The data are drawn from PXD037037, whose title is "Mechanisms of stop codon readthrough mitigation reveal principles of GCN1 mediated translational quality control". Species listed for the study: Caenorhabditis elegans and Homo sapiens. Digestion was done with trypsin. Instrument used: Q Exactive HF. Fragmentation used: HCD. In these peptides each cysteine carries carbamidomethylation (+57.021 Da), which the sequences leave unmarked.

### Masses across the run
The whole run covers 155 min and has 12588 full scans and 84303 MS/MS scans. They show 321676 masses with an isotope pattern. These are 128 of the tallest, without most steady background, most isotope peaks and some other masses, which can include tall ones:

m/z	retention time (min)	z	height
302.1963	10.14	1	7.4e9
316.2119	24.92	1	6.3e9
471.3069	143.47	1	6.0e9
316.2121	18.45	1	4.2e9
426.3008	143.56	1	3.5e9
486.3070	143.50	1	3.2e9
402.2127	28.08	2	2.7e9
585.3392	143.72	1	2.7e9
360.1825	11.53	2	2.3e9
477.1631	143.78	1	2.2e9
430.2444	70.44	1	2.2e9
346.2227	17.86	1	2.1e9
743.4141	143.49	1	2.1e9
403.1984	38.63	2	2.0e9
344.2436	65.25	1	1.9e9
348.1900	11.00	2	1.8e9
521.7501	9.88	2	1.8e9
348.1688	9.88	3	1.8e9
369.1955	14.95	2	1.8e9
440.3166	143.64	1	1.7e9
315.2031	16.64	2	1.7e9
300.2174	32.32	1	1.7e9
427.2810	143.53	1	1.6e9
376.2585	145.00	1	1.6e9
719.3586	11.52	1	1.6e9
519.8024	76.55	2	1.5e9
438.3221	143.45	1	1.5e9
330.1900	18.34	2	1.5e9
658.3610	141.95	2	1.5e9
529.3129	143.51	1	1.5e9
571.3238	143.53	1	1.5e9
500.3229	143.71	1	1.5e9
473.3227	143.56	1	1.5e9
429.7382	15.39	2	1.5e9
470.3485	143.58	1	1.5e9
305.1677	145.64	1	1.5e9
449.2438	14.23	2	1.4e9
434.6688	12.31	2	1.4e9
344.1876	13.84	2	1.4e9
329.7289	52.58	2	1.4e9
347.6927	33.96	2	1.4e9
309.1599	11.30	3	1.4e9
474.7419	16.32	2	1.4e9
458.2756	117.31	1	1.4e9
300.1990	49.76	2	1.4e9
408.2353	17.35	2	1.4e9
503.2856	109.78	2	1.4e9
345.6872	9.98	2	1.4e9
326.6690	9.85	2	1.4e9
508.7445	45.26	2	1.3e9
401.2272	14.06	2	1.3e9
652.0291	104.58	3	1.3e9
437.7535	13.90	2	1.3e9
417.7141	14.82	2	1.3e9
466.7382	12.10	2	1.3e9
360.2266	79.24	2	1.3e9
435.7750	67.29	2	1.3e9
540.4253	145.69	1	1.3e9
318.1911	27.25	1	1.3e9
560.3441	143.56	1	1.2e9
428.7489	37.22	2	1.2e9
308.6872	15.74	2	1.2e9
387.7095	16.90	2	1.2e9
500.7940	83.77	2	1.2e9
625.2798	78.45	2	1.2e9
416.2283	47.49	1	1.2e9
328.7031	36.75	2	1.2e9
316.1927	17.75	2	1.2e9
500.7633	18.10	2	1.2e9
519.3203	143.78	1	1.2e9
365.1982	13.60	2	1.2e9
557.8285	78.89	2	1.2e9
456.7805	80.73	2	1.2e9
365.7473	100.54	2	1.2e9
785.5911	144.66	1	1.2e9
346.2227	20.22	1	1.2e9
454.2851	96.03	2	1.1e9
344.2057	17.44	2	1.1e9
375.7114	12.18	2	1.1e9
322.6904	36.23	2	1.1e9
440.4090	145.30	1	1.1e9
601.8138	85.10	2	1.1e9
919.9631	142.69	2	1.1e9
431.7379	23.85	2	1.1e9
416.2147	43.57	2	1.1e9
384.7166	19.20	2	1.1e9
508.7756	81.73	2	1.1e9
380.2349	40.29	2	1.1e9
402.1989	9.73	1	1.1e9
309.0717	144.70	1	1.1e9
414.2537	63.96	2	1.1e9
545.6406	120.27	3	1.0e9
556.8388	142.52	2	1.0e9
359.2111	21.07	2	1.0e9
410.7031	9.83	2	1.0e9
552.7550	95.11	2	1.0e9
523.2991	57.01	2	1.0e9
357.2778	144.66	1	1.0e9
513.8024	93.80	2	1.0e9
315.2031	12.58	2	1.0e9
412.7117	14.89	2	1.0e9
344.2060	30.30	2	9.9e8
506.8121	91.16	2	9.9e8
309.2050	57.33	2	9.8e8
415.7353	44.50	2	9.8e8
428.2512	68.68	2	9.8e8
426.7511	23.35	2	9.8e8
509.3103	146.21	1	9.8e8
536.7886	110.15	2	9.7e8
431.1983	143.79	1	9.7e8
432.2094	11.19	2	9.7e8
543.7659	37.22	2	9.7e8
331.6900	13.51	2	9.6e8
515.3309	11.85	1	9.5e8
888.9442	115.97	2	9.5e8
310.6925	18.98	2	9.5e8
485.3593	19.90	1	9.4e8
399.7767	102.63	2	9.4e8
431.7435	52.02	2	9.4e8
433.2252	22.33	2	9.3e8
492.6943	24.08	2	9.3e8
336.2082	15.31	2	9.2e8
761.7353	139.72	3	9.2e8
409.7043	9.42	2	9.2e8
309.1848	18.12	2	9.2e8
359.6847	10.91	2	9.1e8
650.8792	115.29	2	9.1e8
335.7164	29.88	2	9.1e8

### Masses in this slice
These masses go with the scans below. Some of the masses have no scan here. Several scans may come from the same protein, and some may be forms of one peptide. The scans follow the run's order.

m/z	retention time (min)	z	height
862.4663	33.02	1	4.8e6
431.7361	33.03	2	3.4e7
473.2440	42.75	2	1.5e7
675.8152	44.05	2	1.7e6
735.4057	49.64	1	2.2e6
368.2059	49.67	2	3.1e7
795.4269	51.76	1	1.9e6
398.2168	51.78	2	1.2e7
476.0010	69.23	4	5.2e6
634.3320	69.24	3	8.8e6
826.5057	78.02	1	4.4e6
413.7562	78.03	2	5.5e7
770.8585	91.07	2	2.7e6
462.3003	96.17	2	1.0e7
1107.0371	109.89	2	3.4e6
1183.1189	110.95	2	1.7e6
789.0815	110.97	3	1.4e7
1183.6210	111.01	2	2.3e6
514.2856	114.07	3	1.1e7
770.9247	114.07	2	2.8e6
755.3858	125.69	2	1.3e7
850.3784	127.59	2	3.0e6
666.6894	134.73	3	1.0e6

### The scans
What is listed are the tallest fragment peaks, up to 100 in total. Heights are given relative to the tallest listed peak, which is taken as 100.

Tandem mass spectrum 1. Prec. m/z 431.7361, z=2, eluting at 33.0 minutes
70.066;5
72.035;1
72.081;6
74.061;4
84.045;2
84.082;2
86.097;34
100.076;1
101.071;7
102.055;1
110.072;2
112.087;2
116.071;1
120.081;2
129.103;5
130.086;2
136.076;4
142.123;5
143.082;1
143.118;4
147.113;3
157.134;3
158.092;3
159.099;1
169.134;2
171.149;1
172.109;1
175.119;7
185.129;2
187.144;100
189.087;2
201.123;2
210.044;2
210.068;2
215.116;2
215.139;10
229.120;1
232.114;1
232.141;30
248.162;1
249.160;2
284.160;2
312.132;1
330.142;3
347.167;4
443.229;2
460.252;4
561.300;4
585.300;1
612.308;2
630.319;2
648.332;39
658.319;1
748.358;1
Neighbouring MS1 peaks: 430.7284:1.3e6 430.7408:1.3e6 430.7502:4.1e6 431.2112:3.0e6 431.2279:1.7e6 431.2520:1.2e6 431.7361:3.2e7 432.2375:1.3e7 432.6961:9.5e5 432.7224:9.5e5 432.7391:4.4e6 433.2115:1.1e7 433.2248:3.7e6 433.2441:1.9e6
Fragment annotation:
mz,ion
175.119,y(1) +R
232.141,y(2) +G
347.167,y(3) +D
460.252,y(4) +L
561.300,y(5) +T
648.332,y(6) +S
215.139,b(2) +TI
158.092,y(1)-NH3
215.116,y(2)-NH3
330.142,y(3)-NH3
443.229,y(4)-NH3
630.319,y(6)-H2O
284.160,b(3)-H2O
74.061,a(1)
187.144,a(2)
189.087,internal ST
201.123,internal IS
229.120,internal LD
86.097,imm(L/I)
112.087,imm(R-NH3)
Best candidate: TISTLDGR
Conf.: secure
Lower-ranked matches: none close
Source protein: DNaJ domain (Prokaryotic heat shock protein) (dnj-12, O45502)

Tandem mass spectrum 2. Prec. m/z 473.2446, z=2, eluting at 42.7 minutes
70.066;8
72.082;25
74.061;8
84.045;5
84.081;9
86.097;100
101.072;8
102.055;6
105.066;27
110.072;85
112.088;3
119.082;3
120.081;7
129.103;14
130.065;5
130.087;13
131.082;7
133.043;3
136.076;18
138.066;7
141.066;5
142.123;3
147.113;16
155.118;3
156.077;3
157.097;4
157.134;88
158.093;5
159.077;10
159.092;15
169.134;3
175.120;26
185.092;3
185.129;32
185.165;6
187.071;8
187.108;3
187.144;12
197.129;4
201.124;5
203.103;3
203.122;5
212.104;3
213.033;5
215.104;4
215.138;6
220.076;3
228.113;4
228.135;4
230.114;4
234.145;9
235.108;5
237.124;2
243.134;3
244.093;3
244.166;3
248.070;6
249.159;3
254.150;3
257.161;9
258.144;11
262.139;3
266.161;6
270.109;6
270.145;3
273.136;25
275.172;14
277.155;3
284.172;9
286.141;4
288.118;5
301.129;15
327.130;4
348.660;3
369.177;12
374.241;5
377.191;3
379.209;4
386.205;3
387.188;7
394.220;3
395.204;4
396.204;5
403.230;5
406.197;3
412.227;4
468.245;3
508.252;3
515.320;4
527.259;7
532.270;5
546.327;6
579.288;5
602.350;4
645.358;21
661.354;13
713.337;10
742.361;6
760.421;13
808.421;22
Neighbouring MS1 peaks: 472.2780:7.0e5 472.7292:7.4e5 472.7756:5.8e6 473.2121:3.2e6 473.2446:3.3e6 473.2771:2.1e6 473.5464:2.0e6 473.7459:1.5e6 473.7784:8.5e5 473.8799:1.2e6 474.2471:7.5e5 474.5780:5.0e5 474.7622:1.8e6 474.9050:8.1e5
Fragment annotation:
mz,ion
175.120,y(1) +R
403.230,y(3) +ID
532.270,y(4) +E
645.358,y(5) +L
808.421,y(6) +Y
301.129,b(2) +HY
158.093,y(1)-NH3
386.205,y(3)-NH3
396.204,b(3)-H2O
273.136,a(2)
406.197,internal YLE
84.045,imm(E-H2O)
86.097,imm(L/I)
102.055,imm(E)
110.072,imm(H)
112.088,imm(R-NH3)
136.076,imm(Y)
Best candidate: HYLEIDR
Conf.: secure
Lower-ranked matches: none close
Source protein: Phosphatidylinositol-3-phosphatase SAC1 (sacm-1l, Q93641)

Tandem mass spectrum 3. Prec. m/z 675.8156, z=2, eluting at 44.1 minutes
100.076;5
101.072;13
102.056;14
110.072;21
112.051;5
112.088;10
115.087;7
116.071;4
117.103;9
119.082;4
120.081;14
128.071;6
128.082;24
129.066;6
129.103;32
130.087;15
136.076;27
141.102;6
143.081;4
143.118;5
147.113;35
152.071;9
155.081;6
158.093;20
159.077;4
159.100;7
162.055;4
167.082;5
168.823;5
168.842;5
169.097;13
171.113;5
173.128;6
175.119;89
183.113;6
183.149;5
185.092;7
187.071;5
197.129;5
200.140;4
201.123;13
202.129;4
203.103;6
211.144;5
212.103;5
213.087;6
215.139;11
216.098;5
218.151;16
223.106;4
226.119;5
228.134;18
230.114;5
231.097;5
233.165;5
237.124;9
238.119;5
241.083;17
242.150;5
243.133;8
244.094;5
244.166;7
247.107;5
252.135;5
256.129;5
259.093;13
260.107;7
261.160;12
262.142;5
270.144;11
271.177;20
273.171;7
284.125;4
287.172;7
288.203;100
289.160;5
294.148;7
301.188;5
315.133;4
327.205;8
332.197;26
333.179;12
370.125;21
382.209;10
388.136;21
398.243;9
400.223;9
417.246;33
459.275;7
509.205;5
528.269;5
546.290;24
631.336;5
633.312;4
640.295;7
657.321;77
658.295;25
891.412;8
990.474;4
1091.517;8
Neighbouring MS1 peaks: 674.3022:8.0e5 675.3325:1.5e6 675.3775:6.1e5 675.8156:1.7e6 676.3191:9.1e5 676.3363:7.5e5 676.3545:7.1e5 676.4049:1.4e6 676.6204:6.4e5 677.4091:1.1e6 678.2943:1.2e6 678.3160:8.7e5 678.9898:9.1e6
Fragment annotation:
mz,ion
147.113,y(1) +K
262.142,y(2) +D
333.179,y(3) +A
891.412,y(8)
990.474,y(9) +V
1091.517,y(10) +T
260.107,b(2) +VC
129.103,y(1)-H2O
130.087,y(1)-NH3
102.056,imm(E)
Best candidate: VCTVEDNSLADK
Conf.: probable
Lower-ranked matches: none close
Source protein: PDZ Domain containing (pdzd-8, A0A486WTK6)

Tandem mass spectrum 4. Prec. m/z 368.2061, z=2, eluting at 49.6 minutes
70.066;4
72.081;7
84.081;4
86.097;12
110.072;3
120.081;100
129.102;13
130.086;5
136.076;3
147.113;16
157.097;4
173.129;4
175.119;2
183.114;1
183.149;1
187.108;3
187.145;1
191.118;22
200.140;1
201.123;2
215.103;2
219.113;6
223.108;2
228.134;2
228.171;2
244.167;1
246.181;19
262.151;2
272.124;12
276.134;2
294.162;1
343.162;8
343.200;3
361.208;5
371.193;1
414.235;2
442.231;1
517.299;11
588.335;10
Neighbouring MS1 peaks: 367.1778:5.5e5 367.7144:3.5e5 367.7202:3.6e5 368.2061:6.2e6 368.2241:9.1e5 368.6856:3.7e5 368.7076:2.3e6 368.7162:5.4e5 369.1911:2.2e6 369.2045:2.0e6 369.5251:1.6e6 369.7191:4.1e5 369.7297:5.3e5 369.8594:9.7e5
Fragment annotation:
mz,ion
147.113,y(1) +K
246.181,y(2) +V
361.208,y(3) +D
517.299,y(5) +GV
588.335,y(6) +A
219.113,b(2) +FA
276.134,b(3) +G
129.102,y(1)-H2O
130.086,y(1)-NH3
228.171,y(2)-H2O
343.200,y(3)-H2O
191.118,a(2)
157.097,internal GV
187.108,internal VD-CO
215.103,internal VD
228.134,internal AGV
272.124,internal GVD
343.162,internal AGVD
371.193,internal GVDV
72.081,imm(V)
84.081,imm(K-NH3)
120.081,imm(F)
Best candidate: FAGVDVK
Conf.: secure
Lower-ranked matches: none close
Source protein: Aspartate aminotransferase (got-2.2, Q17994)

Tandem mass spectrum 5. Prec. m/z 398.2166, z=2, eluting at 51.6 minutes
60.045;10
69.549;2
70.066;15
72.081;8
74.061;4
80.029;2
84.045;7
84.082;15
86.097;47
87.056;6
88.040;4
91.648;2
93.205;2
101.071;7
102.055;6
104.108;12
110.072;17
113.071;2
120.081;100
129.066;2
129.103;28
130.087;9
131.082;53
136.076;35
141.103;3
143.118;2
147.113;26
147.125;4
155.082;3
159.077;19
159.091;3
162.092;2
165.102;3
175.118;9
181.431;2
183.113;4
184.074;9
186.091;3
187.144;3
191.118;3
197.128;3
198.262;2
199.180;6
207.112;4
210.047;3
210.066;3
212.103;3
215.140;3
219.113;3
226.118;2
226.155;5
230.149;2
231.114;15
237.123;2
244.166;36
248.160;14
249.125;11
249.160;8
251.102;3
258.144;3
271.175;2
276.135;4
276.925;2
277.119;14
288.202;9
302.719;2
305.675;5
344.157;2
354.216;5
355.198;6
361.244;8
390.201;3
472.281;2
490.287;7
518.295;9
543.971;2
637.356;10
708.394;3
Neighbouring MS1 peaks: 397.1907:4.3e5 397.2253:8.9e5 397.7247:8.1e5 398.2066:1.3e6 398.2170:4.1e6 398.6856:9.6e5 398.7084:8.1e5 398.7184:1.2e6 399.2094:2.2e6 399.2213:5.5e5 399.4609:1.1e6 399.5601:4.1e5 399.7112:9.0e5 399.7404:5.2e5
Fragment annotation:
mz,ion
147.113,y(1) +K
248.160,y(2) +T
361.244,y(3) +L
490.287,y(4) +E
637.356,y(5) +F
708.394,y(6) +A
159.077,b(2) +SA
129.103,y(1)-H2O
130.087,y(1)-NH3
230.149,y(2)-H2O
472.281,y(4)-H2O
60.045,a(1)
131.082,a(2)
187.144,internal LT-CO
191.118,internal AF-CO
197.128,internal LT-H2O
215.140,internal LT
219.113,internal AF
249.125,internal FE-CO
277.119,internal FE
390.201,internal FEL
74.061,imm(T)
84.045,imm(E-H2O)
84.082,imm(K-NH3)
86.097,imm(L/I)
102.055,imm(E)
120.081,imm(F)
Best candidate: SAFELTK
Conf.: secure
Lower-ranked matches: none close
Source protein: DeHydrogenases, Short chain (dhs-13, O16619)

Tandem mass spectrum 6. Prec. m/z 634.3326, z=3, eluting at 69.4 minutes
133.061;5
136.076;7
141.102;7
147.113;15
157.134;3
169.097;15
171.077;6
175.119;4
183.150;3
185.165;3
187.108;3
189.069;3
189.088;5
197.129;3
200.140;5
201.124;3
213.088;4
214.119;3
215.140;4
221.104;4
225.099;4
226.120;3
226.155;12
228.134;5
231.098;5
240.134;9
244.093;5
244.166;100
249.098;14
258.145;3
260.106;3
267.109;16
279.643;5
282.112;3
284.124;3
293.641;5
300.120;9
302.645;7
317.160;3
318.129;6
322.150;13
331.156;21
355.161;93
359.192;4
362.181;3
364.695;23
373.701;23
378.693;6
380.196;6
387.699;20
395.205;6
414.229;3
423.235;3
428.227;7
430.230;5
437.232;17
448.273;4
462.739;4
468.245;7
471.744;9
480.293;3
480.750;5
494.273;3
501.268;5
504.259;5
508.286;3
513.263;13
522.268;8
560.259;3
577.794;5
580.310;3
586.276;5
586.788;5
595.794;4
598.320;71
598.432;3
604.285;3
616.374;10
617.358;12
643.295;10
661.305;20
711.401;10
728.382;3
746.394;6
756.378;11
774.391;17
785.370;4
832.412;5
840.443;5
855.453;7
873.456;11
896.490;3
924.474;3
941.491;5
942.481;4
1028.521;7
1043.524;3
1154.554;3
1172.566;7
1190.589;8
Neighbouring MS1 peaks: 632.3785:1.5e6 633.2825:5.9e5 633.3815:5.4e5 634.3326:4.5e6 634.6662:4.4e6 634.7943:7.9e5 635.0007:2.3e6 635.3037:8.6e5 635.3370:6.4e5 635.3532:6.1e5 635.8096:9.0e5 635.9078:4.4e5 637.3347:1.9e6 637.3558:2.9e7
Fragment annotation:
mz,ion
147.113,y(1) +K
244.166,y(2) +P
359.192,y(3) +D
430.230,y(4) +A
501.268,y(5) +A
598.320,y(6) +P
711.401,y(7) +I
840.443,y(8) +E
941.491,y(9) +T
1028.521,y(10) +S
267.109,b(2) +EH
380.196,b(3) +I
604.285,b(5) +SH
302.645,b(5) 2+
661.305,b(6) +G
331.156,b(6) 2+
774.391,b(7) +I
387.699,b(7) 2+
873.456,b(8) +V
437.232,b(8) 2+
480.750,b(9) 2+ +S
1190.589,b(11) +TE
595.794,b(11) 2+
226.155,y(2)-H2O
580.310,y(6)-H2O
924.474,y(9)-NH3
462.739,y(9)-NH3 2+
249.098,b(2)-H2O
362.181,b(3)-H2O
586.276,b(5)-H2O
293.641,b(5)-H2O 2+
643.295,b(6)-H2O
322.150,b(6)-H2O 2+
756.378,b(7)-H2O
378.693,b(7)-H2O 2+
855.453,b(8)-H2O
428.227,b(8)-H2O 2+
942.481,b(9)-H2O
471.744,b(9)-H2O 2+
1043.524,b(10)-H2O
522.268,b(10)-H2O 2+
1172.566,b(11)-H2O
586.788,b(11)-H2O 2+
746.394,a(7)
141.102,internal PA-CO
169.097,internal PA
171.077,internal ST-H2O
187.108,internal VS
189.088,internal ST
201.124,internal IS
213.088,internal DP
225.099,internal SH
231.098,internal TE
240.134,internal PAA
284.124,internal ADP
300.120,internal STE-H2O
318.129,internal STE
355.161,internal PAAD
395.205,internal ISHG
Best candidate: EHISHGIVSTEIPAADPK
Conf.: secure
Lower-ranked matches: none close
Source protein: Transmembrane protein (CELE_Y37H2A.14, A5PEY0)

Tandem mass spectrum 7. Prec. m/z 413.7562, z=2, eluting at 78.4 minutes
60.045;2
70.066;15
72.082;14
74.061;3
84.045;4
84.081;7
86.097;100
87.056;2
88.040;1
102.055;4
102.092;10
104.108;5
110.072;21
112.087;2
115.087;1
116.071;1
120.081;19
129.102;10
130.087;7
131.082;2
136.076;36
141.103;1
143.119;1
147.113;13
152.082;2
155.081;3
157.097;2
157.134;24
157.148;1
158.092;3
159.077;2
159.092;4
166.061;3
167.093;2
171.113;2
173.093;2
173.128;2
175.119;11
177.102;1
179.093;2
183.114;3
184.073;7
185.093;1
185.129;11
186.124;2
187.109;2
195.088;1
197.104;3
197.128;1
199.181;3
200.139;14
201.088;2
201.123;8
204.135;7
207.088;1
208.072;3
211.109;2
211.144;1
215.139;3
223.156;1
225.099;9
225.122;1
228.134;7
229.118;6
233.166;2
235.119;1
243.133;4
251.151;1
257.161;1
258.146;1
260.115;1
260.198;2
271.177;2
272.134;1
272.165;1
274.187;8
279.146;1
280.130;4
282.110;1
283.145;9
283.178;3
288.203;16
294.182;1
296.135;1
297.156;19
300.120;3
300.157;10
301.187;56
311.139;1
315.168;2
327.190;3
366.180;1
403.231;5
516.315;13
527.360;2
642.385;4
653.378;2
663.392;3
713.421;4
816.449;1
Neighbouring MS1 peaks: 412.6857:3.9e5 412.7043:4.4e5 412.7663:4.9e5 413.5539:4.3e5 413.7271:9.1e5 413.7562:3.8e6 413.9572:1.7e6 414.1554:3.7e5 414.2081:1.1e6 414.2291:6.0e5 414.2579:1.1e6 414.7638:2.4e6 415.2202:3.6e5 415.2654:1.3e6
Fragment annotation:
mz,ion
147.113,y(1) +K
204.135,y(2) +G
301.187,y(3) +P
527.360,y(5) +LL
642.385,y(6) +D
713.421,y(7) +A
185.129,b(2) +LA
300.157,b(3) +D
129.102,y(1)-H2O
130.087,y(1)-NH3
186.124,y(2)-H2O
187.109,y(2)-NH3
283.178,y(3)-H2O
157.134,a(2)
272.165,a(3)
70.066,imm(P)
84.081,imm(K-NH3)
86.097,imm(L/I)
88.040,imm(D)
Best candidate: LADLLPGK
Conf.: secure
Lower-ranked matches: none close
Source protein: DNaJ domain (Prokaryotic heat shock protein) (dnj-12, O45502)

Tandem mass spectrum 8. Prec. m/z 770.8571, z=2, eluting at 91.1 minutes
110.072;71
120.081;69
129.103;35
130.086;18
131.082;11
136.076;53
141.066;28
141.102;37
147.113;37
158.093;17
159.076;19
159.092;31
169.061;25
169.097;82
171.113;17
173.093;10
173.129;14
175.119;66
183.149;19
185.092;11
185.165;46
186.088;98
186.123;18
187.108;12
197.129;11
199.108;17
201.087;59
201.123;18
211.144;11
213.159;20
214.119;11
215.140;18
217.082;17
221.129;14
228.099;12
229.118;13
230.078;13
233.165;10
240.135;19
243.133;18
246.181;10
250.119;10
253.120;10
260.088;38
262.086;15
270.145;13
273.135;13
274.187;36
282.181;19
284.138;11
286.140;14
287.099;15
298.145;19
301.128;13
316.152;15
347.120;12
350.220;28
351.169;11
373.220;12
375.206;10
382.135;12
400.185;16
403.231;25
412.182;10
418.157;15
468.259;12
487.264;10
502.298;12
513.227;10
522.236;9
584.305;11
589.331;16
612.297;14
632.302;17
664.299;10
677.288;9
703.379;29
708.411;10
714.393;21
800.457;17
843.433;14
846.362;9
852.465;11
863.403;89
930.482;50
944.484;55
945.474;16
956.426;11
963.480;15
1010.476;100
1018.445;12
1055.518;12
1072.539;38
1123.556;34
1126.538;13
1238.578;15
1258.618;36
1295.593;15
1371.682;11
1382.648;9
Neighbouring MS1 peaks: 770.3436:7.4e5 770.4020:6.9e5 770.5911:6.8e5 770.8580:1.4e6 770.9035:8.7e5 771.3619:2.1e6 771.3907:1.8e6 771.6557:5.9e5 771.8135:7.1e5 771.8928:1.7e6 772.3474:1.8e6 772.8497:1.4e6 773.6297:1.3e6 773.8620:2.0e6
Fragment annotation:
mz,ion
175.119,y(1) +R
274.187,y(2) +V
403.231,y(3) +E
502.298,y(4) +V
589.331,y(5) +S
703.379,y(6) +N
863.403,y(7) +C
1010.476,y(8) +F
1123.556,y(9) +L
1238.578,y(10) +D
1295.593,y(11) +G
1382.648,y(12) +S
159.076,b(2) +AS
418.157,b(5) +SGD
158.093,y(1)-NH3
141.066,b(2)-H2O
228.099,b(3)-H2O
513.227,b(6)-H2O
131.082,a(2)
260.088,internal SGD
286.140,internal GDL
316.152,internal SVE
347.120,internal SSGD
120.081,imm(F)
Best candidate: ASSGDLFCNSVEVR
Conf.: secure
Lower-ranked matches: none close
Source protein: Ground-like domain-containing protein (grl-21, Q23248)

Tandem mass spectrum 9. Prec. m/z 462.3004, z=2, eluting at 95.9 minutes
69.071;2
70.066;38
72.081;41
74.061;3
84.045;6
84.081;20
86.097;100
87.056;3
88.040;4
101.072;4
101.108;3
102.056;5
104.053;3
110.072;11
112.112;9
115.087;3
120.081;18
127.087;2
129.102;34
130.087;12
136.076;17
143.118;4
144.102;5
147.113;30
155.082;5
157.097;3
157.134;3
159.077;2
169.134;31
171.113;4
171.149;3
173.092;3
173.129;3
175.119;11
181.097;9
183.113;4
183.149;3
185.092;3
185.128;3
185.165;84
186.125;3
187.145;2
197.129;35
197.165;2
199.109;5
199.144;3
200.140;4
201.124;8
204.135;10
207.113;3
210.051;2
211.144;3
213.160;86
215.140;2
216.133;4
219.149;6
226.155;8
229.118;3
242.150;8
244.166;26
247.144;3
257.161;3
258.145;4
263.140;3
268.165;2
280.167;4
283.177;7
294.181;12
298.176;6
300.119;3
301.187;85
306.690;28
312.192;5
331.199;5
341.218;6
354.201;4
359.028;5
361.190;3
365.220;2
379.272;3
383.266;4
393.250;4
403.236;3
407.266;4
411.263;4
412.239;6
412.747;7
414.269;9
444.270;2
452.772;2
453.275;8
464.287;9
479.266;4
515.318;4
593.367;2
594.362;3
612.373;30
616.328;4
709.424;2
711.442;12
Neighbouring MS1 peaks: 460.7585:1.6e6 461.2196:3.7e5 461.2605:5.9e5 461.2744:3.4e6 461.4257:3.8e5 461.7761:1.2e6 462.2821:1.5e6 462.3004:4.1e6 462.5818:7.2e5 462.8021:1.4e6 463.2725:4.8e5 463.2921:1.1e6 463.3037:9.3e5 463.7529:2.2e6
Fragment annotation:
mz,ion
147.113,y(1) +K
204.135,y(2) +G
301.187,y(3) +P
414.269,y(4) +L
515.318,y(5) +T
612.373,y(6) +P
306.690,y(6) 2+
711.442,y(7) +V
213.160,b(2) +IV
129.102,y(1)-H2O
130.087,y(1)-NH3
186.125,y(2)-H2O
283.177,y(3)-H2O
594.362,y(6)-H2O
298.176,y(6)-NH3 2+
185.165,a(2)
127.087,internal PG-CO
155.082,internal PG
169.134,internal VP-CO
171.113,internal PT-CO
171.149,internal VV-CO
181.097,internal PT-H2O
183.149,internal LP-CO
187.145,internal TL-CO
197.129,internal VP
199.109,internal PT
199.144,internal VV
211.144,internal LP
215.140,internal TL
268.165,internal LPG
294.181,internal PTL-H2O
312.192,internal PTL
411.263,internal VPTL
70.066,imm(P)
72.081,imm(V)
74.061,imm(T)
84.081,imm(K-NH3)
86.097,imm(L/I)
101.108,imm(K)
Best candidate: IVVPTLPGK
Conf.: secure
Lower-ranked matches: none close
Source protein: Sorting nexin-3 (snx-3, Q9XW41)

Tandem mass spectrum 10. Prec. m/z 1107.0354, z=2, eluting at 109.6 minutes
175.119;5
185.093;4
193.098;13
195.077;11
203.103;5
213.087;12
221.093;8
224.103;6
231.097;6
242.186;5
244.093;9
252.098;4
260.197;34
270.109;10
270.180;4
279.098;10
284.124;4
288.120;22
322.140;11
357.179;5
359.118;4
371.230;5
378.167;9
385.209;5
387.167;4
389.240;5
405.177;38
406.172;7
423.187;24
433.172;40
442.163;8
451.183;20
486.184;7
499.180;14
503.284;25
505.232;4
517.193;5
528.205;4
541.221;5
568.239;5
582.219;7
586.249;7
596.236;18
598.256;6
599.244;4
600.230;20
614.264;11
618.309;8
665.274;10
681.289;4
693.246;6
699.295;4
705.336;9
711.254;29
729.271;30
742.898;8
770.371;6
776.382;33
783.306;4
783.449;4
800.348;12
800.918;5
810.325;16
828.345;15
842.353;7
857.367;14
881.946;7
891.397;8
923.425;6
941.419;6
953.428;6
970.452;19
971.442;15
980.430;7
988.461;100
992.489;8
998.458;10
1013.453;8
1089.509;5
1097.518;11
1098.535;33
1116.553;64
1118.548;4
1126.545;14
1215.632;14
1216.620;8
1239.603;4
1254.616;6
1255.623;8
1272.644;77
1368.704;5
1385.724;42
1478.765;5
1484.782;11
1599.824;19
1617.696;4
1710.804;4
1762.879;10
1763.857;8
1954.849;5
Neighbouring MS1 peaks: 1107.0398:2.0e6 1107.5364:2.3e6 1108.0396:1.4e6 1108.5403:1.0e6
Fragment annotation:
mz,ion
260.197,y(2) +LK
389.240,y(3) +E
503.284,y(4) +N
618.309,y(5) +D
705.336,y(6) +S
776.382,y(7) +A
891.397,y(8) +D
988.461,y(9) +P
1116.553,y(10) +K
1215.632,y(11) +V
1272.644,y(12) +G
1385.724,y(13) +L
1484.782,y(14) +V
742.898,y(14) 2+
1599.824,y(15) +D
1762.879,y(16) +Y
881.946,y(16) 2+
231.097,b(2) +ET
288.120,b(3) +G
451.183,b(4) +Y
729.271,b(6) +YD
828.345,b(7) +V
941.419,b(8) +L
998.458,b(9) +G
1097.518,b(10) +V
1710.804,b(16)
242.186,y(2)-H2O
371.230,y(3)-H2O
970.452,y(9)-H2O
971.442,y(9)-NH3
1254.616,y(12)-H2O
1255.623,y(12)-NH3
1368.704,y(13)-NH3
213.087,b(2)-H2O
270.109,b(3)-H2O
433.172,b(4)-H2O
596.236,b(5)-H2O
711.254,b(6)-H2O
810.325,b(7)-H2O
923.425,b(8)-H2O
980.430,b(9)-H2O
203.103,a(2)
423.187,a(4)
800.348,a(7)
1098.535,parent-NH3 2+
193.098,internal GY-CO
221.093,internal GY
244.093,internal NE
270.180,internal VLG
279.098,internal YD
284.124,internal PDA
322.140,internal TGY
357.179,internal NEL
359.118,internal DNE
378.167,internal YDV
385.209,internal DVLG
442.163,internal YYD
486.184,internal PDASD
499.180,internal GYYD
600.230,internal PDASDN
Best candidate: ETGYYDVLGVKPDASDNELK
Conf.: secure
Lower-ranked matches: none close
Source protein: DNaJ domain (Prokaryotic heat shock protein) (dnj-12, O45502)

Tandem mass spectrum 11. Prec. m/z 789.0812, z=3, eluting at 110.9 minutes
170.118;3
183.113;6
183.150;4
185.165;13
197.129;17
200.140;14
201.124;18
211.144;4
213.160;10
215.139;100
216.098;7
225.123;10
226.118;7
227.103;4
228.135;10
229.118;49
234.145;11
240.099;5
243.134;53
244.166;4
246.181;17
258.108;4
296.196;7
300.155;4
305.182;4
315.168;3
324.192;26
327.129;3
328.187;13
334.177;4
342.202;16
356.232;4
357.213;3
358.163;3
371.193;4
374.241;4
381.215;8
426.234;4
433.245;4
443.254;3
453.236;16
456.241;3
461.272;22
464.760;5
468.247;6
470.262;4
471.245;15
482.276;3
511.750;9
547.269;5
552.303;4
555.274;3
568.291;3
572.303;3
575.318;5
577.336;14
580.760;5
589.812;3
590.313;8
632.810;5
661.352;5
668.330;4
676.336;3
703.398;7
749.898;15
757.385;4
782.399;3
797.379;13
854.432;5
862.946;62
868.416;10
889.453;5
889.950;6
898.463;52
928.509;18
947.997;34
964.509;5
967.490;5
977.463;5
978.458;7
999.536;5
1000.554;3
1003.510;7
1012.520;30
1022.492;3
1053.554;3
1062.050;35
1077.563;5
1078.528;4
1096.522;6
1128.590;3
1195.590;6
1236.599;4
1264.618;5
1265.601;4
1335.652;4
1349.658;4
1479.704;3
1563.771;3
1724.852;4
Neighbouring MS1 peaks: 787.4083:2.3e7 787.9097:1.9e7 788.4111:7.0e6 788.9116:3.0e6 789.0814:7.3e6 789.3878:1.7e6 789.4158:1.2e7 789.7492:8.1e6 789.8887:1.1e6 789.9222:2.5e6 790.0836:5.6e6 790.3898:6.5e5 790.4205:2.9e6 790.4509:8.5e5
Fragment annotation:
mz,ion
246.181,y(2) +VK
374.241,y(3) +Q
461.272,y(4) +S
590.313,y(5) +E
703.398,y(6) +L
928.509,y(8) +PQ
464.760,y(8) 2+
1128.590,y(10) +EA
749.898,y(13) 2+ +VRD
862.946,y(15) 2+ +PE
898.463,y(16) 2+ +A
947.997,y(17) 2+ +V
1012.520,y(18) 2+ +E
1062.050,y(19) 2+ +V
243.134,b(2) +EI
342.202,b(3) +V
471.245,b(4) +E
356.232,y(3)-H2O
357.213,y(3)-NH3
572.303,y(5)-H2O
456.241,y(8)-NH3 2+
854.432,y(15)-NH3 2+
889.453,y(16)-H2O 2+
889.950,y(16)-NH3 2+
1003.510,y(18)-H2O 2+
225.123,b(2)-H2O
324.192,b(3)-H2O
453.236,b(4)-H2O
552.303,b(5)-H2O
1349.658,b(12)-NH3
215.139,a(2)
185.165,internal IV-CO
200.140,internal QV-CO
201.124,internal VE-CO
213.160,internal IV
216.098,internal SQ
226.118,internal PQ
227.103,internal PE
228.135,internal QV
229.118,internal VE
300.155,internal EVA
315.168,internal SQV
328.187,internal VEV
371.193,internal QLE
468.247,internal PQLE
482.276,internal PEVR
555.274,internal PQLES
Best candidate: EIVEVAPEVRDEAPQLESQVK
Conf.: secure
Lower-ranked matches: none close
Source protein: Transmembrane protein (CELE_Y37H2A.14, A5PEY0)

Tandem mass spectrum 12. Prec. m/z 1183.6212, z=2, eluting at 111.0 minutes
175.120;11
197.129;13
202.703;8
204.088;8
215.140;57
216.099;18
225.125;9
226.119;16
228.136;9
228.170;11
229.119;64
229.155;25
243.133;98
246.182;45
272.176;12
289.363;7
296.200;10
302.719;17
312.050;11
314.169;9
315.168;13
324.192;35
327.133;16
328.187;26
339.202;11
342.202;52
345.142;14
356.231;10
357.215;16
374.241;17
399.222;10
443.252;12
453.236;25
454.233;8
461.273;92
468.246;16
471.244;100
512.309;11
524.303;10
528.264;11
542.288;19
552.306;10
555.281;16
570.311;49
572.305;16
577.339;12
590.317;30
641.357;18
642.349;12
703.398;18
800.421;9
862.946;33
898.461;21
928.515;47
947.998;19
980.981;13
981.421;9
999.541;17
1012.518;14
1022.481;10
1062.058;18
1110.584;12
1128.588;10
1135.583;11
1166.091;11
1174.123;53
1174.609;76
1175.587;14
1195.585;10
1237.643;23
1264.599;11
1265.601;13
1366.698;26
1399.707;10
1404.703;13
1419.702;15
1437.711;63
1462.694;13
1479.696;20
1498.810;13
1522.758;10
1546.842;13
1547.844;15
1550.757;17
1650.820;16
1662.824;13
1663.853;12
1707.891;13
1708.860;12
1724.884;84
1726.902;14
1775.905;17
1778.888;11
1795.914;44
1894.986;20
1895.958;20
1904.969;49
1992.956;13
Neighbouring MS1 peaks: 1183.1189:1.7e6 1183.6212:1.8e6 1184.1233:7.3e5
Fragment annotation:
mz,ion
246.182,y(2) +VK
374.241,y(3) +Q
461.273,y(4) +S
590.317,y(5) +E
703.398,y(6) +L
928.515,y(8) +PQ
999.541,y(9) +A
1128.588,y(10) +E
1399.707,y(12) +RD
1498.810,y(13) +V
1724.884,y(15) +PE
862.946,y(15) 2+
1795.914,y(16) +A
898.461,y(16) 2+
1894.986,y(17) +V
947.998,y(17) 2+
1012.518,y(18) 2+ +E
1062.058,y(19) 2+ +V
243.133,b(2) +EI
342.202,b(3) +V
471.244,b(4) +E
570.311,b(5) +V
641.357,b(6) +A
1237.643,b(11)
1366.698,b(12) +E
1437.711,b(13) +A
1662.824,b(15) +PQ
1775.905,b(16) +L
1904.969,b(17) +E
228.170,y(2)-H2O
229.155,y(2)-NH3
356.231,y(3)-H2O
357.215,y(3)-NH3
572.305,y(5)-H2O
1110.584,y(10)-H2O
1778.888,y(16)-NH3
225.125,b(2)-H2O
324.192,b(3)-H2O
453.236,b(4)-H2O
552.306,b(5)-H2O
1419.702,b(13)-H2O
215.140,a(2)
443.252,a(4)
1174.123,parent-H2O 2+
1174.609,parent-NH3 2+
216.099,internal SQ
226.119,internal PQ
228.136,internal QV
229.119,internal VE
315.168,internal SQV
327.133,internal ESQ-H2O
328.187,internal VEV
339.202,internal PQL
345.142,internal ESQ
399.222,internal VEVA
468.246,internal PQLE
555.281,internal PQLES
Best candidate: EIVEVAPEVRDEAPQLESQVK picked at isotope +1
Conf.: secure
Lower-ranked matches: none close
Source protein: Transmembrane protein (CELE_Y37H2A.14, A5PEY0)

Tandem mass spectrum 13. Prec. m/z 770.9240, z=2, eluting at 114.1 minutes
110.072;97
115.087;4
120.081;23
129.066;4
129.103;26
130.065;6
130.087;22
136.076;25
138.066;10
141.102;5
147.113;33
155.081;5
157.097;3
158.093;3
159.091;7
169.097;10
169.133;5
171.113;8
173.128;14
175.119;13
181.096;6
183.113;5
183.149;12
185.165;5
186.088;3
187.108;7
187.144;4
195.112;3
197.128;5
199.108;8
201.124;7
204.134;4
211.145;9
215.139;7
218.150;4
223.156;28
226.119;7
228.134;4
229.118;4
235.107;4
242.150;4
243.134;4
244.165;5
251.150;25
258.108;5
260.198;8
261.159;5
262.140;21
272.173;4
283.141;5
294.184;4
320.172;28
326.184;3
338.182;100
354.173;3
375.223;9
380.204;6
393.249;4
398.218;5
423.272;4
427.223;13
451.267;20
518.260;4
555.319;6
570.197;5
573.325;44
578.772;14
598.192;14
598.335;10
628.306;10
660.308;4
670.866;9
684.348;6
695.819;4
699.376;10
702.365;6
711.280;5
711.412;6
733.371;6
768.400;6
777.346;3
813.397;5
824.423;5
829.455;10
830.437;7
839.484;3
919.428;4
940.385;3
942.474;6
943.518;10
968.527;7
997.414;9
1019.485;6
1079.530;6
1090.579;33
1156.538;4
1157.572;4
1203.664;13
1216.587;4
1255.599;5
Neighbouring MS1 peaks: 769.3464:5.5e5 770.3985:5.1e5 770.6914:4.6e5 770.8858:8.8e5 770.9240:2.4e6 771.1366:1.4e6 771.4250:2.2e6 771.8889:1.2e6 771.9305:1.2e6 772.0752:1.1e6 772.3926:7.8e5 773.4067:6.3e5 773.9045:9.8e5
Fragment annotation:
mz,ion
147.113,y(1) +K
262.140,y(2) +D
375.223,y(3) +I
573.325,y(5) +PT
702.365,y(6) +E
943.518,y(8) +LQ
1090.579,y(9) +F
1203.664,y(10) +I
670.866,y(11) 2+ +H
201.124,b(2) +SL
338.182,b(3) +H
451.267,b(4) +I
598.335,b(5) +F
711.412,b(6) +L
839.484,b(7) +Q
968.527,b(8) +E
129.103,y(1)-H2O
130.087,y(1)-NH3
555.319,y(5)-H2O
684.348,y(6)-H2O
813.397,y(7)-NH3
183.113,b(2)-H2O
320.172,b(3)-H2O
173.128,a(2)
423.272,a(4)
171.113,internal PT-CO
181.096,internal PT-H2O
187.144,internal TI-CO
197.128,internal TI-H2O
199.108,internal PT
215.139,internal TI
223.156,internal LH-CO
229.118,internal ID
242.150,internal LQ
251.150,internal LH
258.108,internal QE
261.159,internal IF
398.218,internal HIF
518.260,internal FLQE
110.072,imm(H)
120.081,imm(F)
Best candidate: SLHIFLQEPTIDK
Conf.: secure
Lower-ranked matches: none close
Source protein: Sorting nexin-3 (snx-3, Q9XW41)

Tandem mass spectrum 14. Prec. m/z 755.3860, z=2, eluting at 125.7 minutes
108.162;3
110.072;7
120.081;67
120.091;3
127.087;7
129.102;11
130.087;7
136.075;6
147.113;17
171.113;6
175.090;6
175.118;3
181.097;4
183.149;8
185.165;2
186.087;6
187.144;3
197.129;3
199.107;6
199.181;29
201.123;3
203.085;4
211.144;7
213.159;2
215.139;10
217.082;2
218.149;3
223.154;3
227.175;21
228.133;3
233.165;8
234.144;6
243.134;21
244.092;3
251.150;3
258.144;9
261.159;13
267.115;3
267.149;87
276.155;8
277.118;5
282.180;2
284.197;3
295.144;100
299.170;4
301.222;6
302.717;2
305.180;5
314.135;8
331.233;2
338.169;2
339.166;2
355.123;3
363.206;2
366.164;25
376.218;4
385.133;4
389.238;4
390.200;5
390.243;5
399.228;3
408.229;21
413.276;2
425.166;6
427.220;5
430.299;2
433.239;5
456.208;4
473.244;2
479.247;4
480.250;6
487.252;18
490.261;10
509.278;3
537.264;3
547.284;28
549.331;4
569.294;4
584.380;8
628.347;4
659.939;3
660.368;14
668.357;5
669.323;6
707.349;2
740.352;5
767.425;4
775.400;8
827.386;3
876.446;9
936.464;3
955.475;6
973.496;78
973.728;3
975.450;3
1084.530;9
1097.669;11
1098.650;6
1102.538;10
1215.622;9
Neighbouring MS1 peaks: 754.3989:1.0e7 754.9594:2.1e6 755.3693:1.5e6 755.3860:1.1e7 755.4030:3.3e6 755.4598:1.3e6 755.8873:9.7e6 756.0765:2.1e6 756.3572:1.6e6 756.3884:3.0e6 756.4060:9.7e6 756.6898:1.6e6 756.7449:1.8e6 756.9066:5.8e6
Fragment annotation:
mz,ion
147.113,y(1) +K
234.144,y(2) +S
305.180,y(3) +A
376.218,y(4) +A
433.239,y(5) +G
490.261,y(6) +G
547.284,y(7) +G
660.368,y(8) +L
775.400,y(9) +D
876.446,y(10) +T
973.496,y(11) +P
487.252,y(11) 2+
1102.538,y(12) +E
1215.622,y(13) +L
295.144,b(2) +FF
408.229,b(3) +L
537.264,b(4) +E
129.102,y(1)-H2O
130.087,y(1)-NH3
955.475,y(11)-H2O
1084.530,y(12)-H2O
267.149,a(2)
509.278,a(4)
171.113,internal LG
181.097,internal PT-H2O
186.087,internal GGA
199.107,internal PT
215.139,internal LE-CO
217.082,internal TD
228.133,internal LGG
233.165,internal FL-CO
243.134,internal LE
261.159,internal FL
314.135,internal PTD
390.200,internal FLE
427.220,internal PTDL
120.081,imm(F)
Best candidate: FFLEPTDLGGGAASK
Conf.: secure
Lower-ranked matches: none close
Source protein: Phosphatidylinositol-3-phosphatase SAC1 (sacm-1l, Q93641)

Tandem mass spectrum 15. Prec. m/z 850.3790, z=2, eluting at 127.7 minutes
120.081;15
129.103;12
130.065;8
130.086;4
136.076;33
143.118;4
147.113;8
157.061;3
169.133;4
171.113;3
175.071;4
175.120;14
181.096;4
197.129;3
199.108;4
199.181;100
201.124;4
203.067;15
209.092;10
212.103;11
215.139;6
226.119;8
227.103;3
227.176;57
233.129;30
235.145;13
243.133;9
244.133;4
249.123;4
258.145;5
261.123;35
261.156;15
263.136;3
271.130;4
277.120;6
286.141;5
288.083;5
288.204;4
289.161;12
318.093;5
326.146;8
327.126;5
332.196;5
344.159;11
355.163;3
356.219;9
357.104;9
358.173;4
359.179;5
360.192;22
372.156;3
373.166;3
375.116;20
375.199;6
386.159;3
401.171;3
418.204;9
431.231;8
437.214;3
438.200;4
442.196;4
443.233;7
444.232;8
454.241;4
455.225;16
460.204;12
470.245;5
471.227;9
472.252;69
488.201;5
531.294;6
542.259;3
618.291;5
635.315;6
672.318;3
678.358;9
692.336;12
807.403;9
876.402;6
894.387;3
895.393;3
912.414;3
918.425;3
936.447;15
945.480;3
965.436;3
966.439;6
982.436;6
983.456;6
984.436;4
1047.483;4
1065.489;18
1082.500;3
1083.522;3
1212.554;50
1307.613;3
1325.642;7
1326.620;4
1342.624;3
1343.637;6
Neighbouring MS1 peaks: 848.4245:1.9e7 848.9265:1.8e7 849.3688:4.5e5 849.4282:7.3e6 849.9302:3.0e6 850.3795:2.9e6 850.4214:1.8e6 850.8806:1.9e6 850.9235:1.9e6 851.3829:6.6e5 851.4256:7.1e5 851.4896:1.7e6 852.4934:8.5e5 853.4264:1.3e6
Fragment annotation:
mz,ion
175.120,y(1) +R
289.161,y(2) +N
418.204,y(3) +E
531.294,y(4) +I
678.358,y(5) +F
807.403,y(6) +E
936.447,y(7) +E
1065.489,y(8) +E
1212.554,y(9) +F
1325.642,y(10) +I
203.067,b(2) +SD
318.093,b(3) +D
375.116,b(4) +G
488.201,b(5) +I
918.425,y(7)-H2O
1047.483,y(8)-H2O
357.104,b(4)-H2O
175.071,a(2)
460.204,a(5)
286.141,internal DGI
288.083,internal DDG
401.171,internal DDGI
120.081,imm(F)
Best candidate: SDDGIFEEEFIENR
Conf.: secure
Lower-ranked matches: none close
Source protein: Sorting nexin-3 (snx-3, Q9XW41)

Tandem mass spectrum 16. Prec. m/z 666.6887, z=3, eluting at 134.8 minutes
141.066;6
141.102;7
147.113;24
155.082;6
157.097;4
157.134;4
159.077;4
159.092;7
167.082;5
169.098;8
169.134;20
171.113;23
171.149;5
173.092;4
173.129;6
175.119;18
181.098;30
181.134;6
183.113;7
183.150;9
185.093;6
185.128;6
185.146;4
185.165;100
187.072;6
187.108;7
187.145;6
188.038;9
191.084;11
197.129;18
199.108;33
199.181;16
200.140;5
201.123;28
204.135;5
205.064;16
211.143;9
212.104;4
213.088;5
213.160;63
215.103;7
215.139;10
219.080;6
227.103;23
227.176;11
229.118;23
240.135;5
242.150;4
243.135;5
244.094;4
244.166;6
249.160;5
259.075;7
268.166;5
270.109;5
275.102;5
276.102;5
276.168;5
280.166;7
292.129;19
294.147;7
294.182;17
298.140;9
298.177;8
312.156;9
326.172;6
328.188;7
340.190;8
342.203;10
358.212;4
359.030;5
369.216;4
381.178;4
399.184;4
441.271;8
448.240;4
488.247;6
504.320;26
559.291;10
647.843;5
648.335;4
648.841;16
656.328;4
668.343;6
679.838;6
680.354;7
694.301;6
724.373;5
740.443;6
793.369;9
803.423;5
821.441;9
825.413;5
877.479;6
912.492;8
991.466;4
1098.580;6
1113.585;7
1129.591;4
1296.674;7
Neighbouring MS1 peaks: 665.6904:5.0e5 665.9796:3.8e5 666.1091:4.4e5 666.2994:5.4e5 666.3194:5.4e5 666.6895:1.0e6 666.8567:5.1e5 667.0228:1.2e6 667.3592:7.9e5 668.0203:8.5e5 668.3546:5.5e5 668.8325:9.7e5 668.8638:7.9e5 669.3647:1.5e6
Fragment annotation:
mz,ion
147.113,y(1) +K
294.182,y(2) +F
204.135,y(3) 2+ +I
504.320,y(4) +P
740.443,y(6) +HV
912.492,y(8) +GN[+0.9840]
1098.580,y(9) +W
1296.674,y(11) +PT
648.841,y(11) 2+
213.160,b(2) +VI
448.240,y(8)-NH3 2+
358.212,b(3)-H2O
185.165,a(2)
159.092,imm(W)
Best candidate: VIYQPTPTWGN[+0.9840]HVPIFK
Conf.: probable
Lower-ranked matches: none close
Source protein: Aspartate aminotransferase (got-2.2, Q17994)

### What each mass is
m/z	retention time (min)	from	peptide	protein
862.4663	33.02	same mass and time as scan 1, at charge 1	TISTLDGR	dnj-12
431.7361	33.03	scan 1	TISTLDGR	dnj-12
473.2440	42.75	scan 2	HYLEIDR	sacm-1l
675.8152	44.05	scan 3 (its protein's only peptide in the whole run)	VCTVEDNSLADK	pdzd-8 (rests on one peptide)
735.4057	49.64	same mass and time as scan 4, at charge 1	FAGVDVK	got-2.2
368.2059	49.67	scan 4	FAGVDVK	got-2.2
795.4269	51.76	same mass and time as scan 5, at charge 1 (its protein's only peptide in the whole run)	SAFELTK	dhs-13 (rests on one peptide)
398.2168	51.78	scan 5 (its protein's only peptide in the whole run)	SAFELTK	dhs-13 (rests on one peptide)
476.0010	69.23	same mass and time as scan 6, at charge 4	EHISHGIVSTEIPAADPK	Transmembrane protein (A5PEY0)
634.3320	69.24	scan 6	EHISHGIVSTEIPAADPK	Transmembrane protein (A5PEY0)
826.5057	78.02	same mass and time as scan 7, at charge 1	LADLLPGK	dnj-12
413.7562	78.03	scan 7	LADLLPGK	dnj-12
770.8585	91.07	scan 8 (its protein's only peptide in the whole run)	ASSGDLFCNSVEVR	grl-21 (rests on one peptide)
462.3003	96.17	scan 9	IVVPTLPGK	snx-3
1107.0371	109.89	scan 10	ETGYYDVLGVKPDASDNELK	dnj-12
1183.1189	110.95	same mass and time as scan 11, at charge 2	EIVEVAPEVRDEAPQLESQVK	Transmembrane protein (A5PEY0)
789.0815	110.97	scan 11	EIVEVAPEVRDEAPQLESQVK	Transmembrane protein (A5PEY0)
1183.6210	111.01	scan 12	EIVEVAPEVRDEAPQLESQVK picked at isotope +1	Transmembrane protein (A5PEY0)
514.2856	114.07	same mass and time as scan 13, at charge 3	SLHIFLQEPTIDK	snx-3
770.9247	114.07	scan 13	SLHIFLQEPTIDK	snx-3
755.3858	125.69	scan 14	FFLEPTDLGGGAASK	sacm-1l
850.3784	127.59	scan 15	SDDGIFEEEFIENR	snx-3
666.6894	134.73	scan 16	VIYQPTPTWGN[+0.9840]HVPIFK	got-2.2

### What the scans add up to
- Scans 1, 7 and 10: 3 peptides of DNaJ domain (Prokaryotic heat shock protein) (dnj-12, O45502). These scans cover residues 4-23, 278-285 and 342-349 of its 402 residues.
- Scans 2 and 14: 2 peptides of Phosphatidylinositol-3-phosphatase SAC1 (sacm-1l, Q93641). These scans cover residues 23-44 of its 598 residues.
- Scans 4 and 16: 2 peptides of Aspartate aminotransferase (got-2.2, Q17994). These scans cover residues 138-161 of its 414 residues.
- Scans 6, 11 and 12: 2 peptides of Transmembrane protein (CELE_Y37H2A.14, A5PEY0). These scans cover residues 61-78 and 103-123 of its 181 residues.
- Scans 9, 13 and 15: 3 peptides of Sorting nexin-3 (snx-3, Q9XW41). These scans cover residues 87-95, 105-118 and 140-152 of its 162 residues.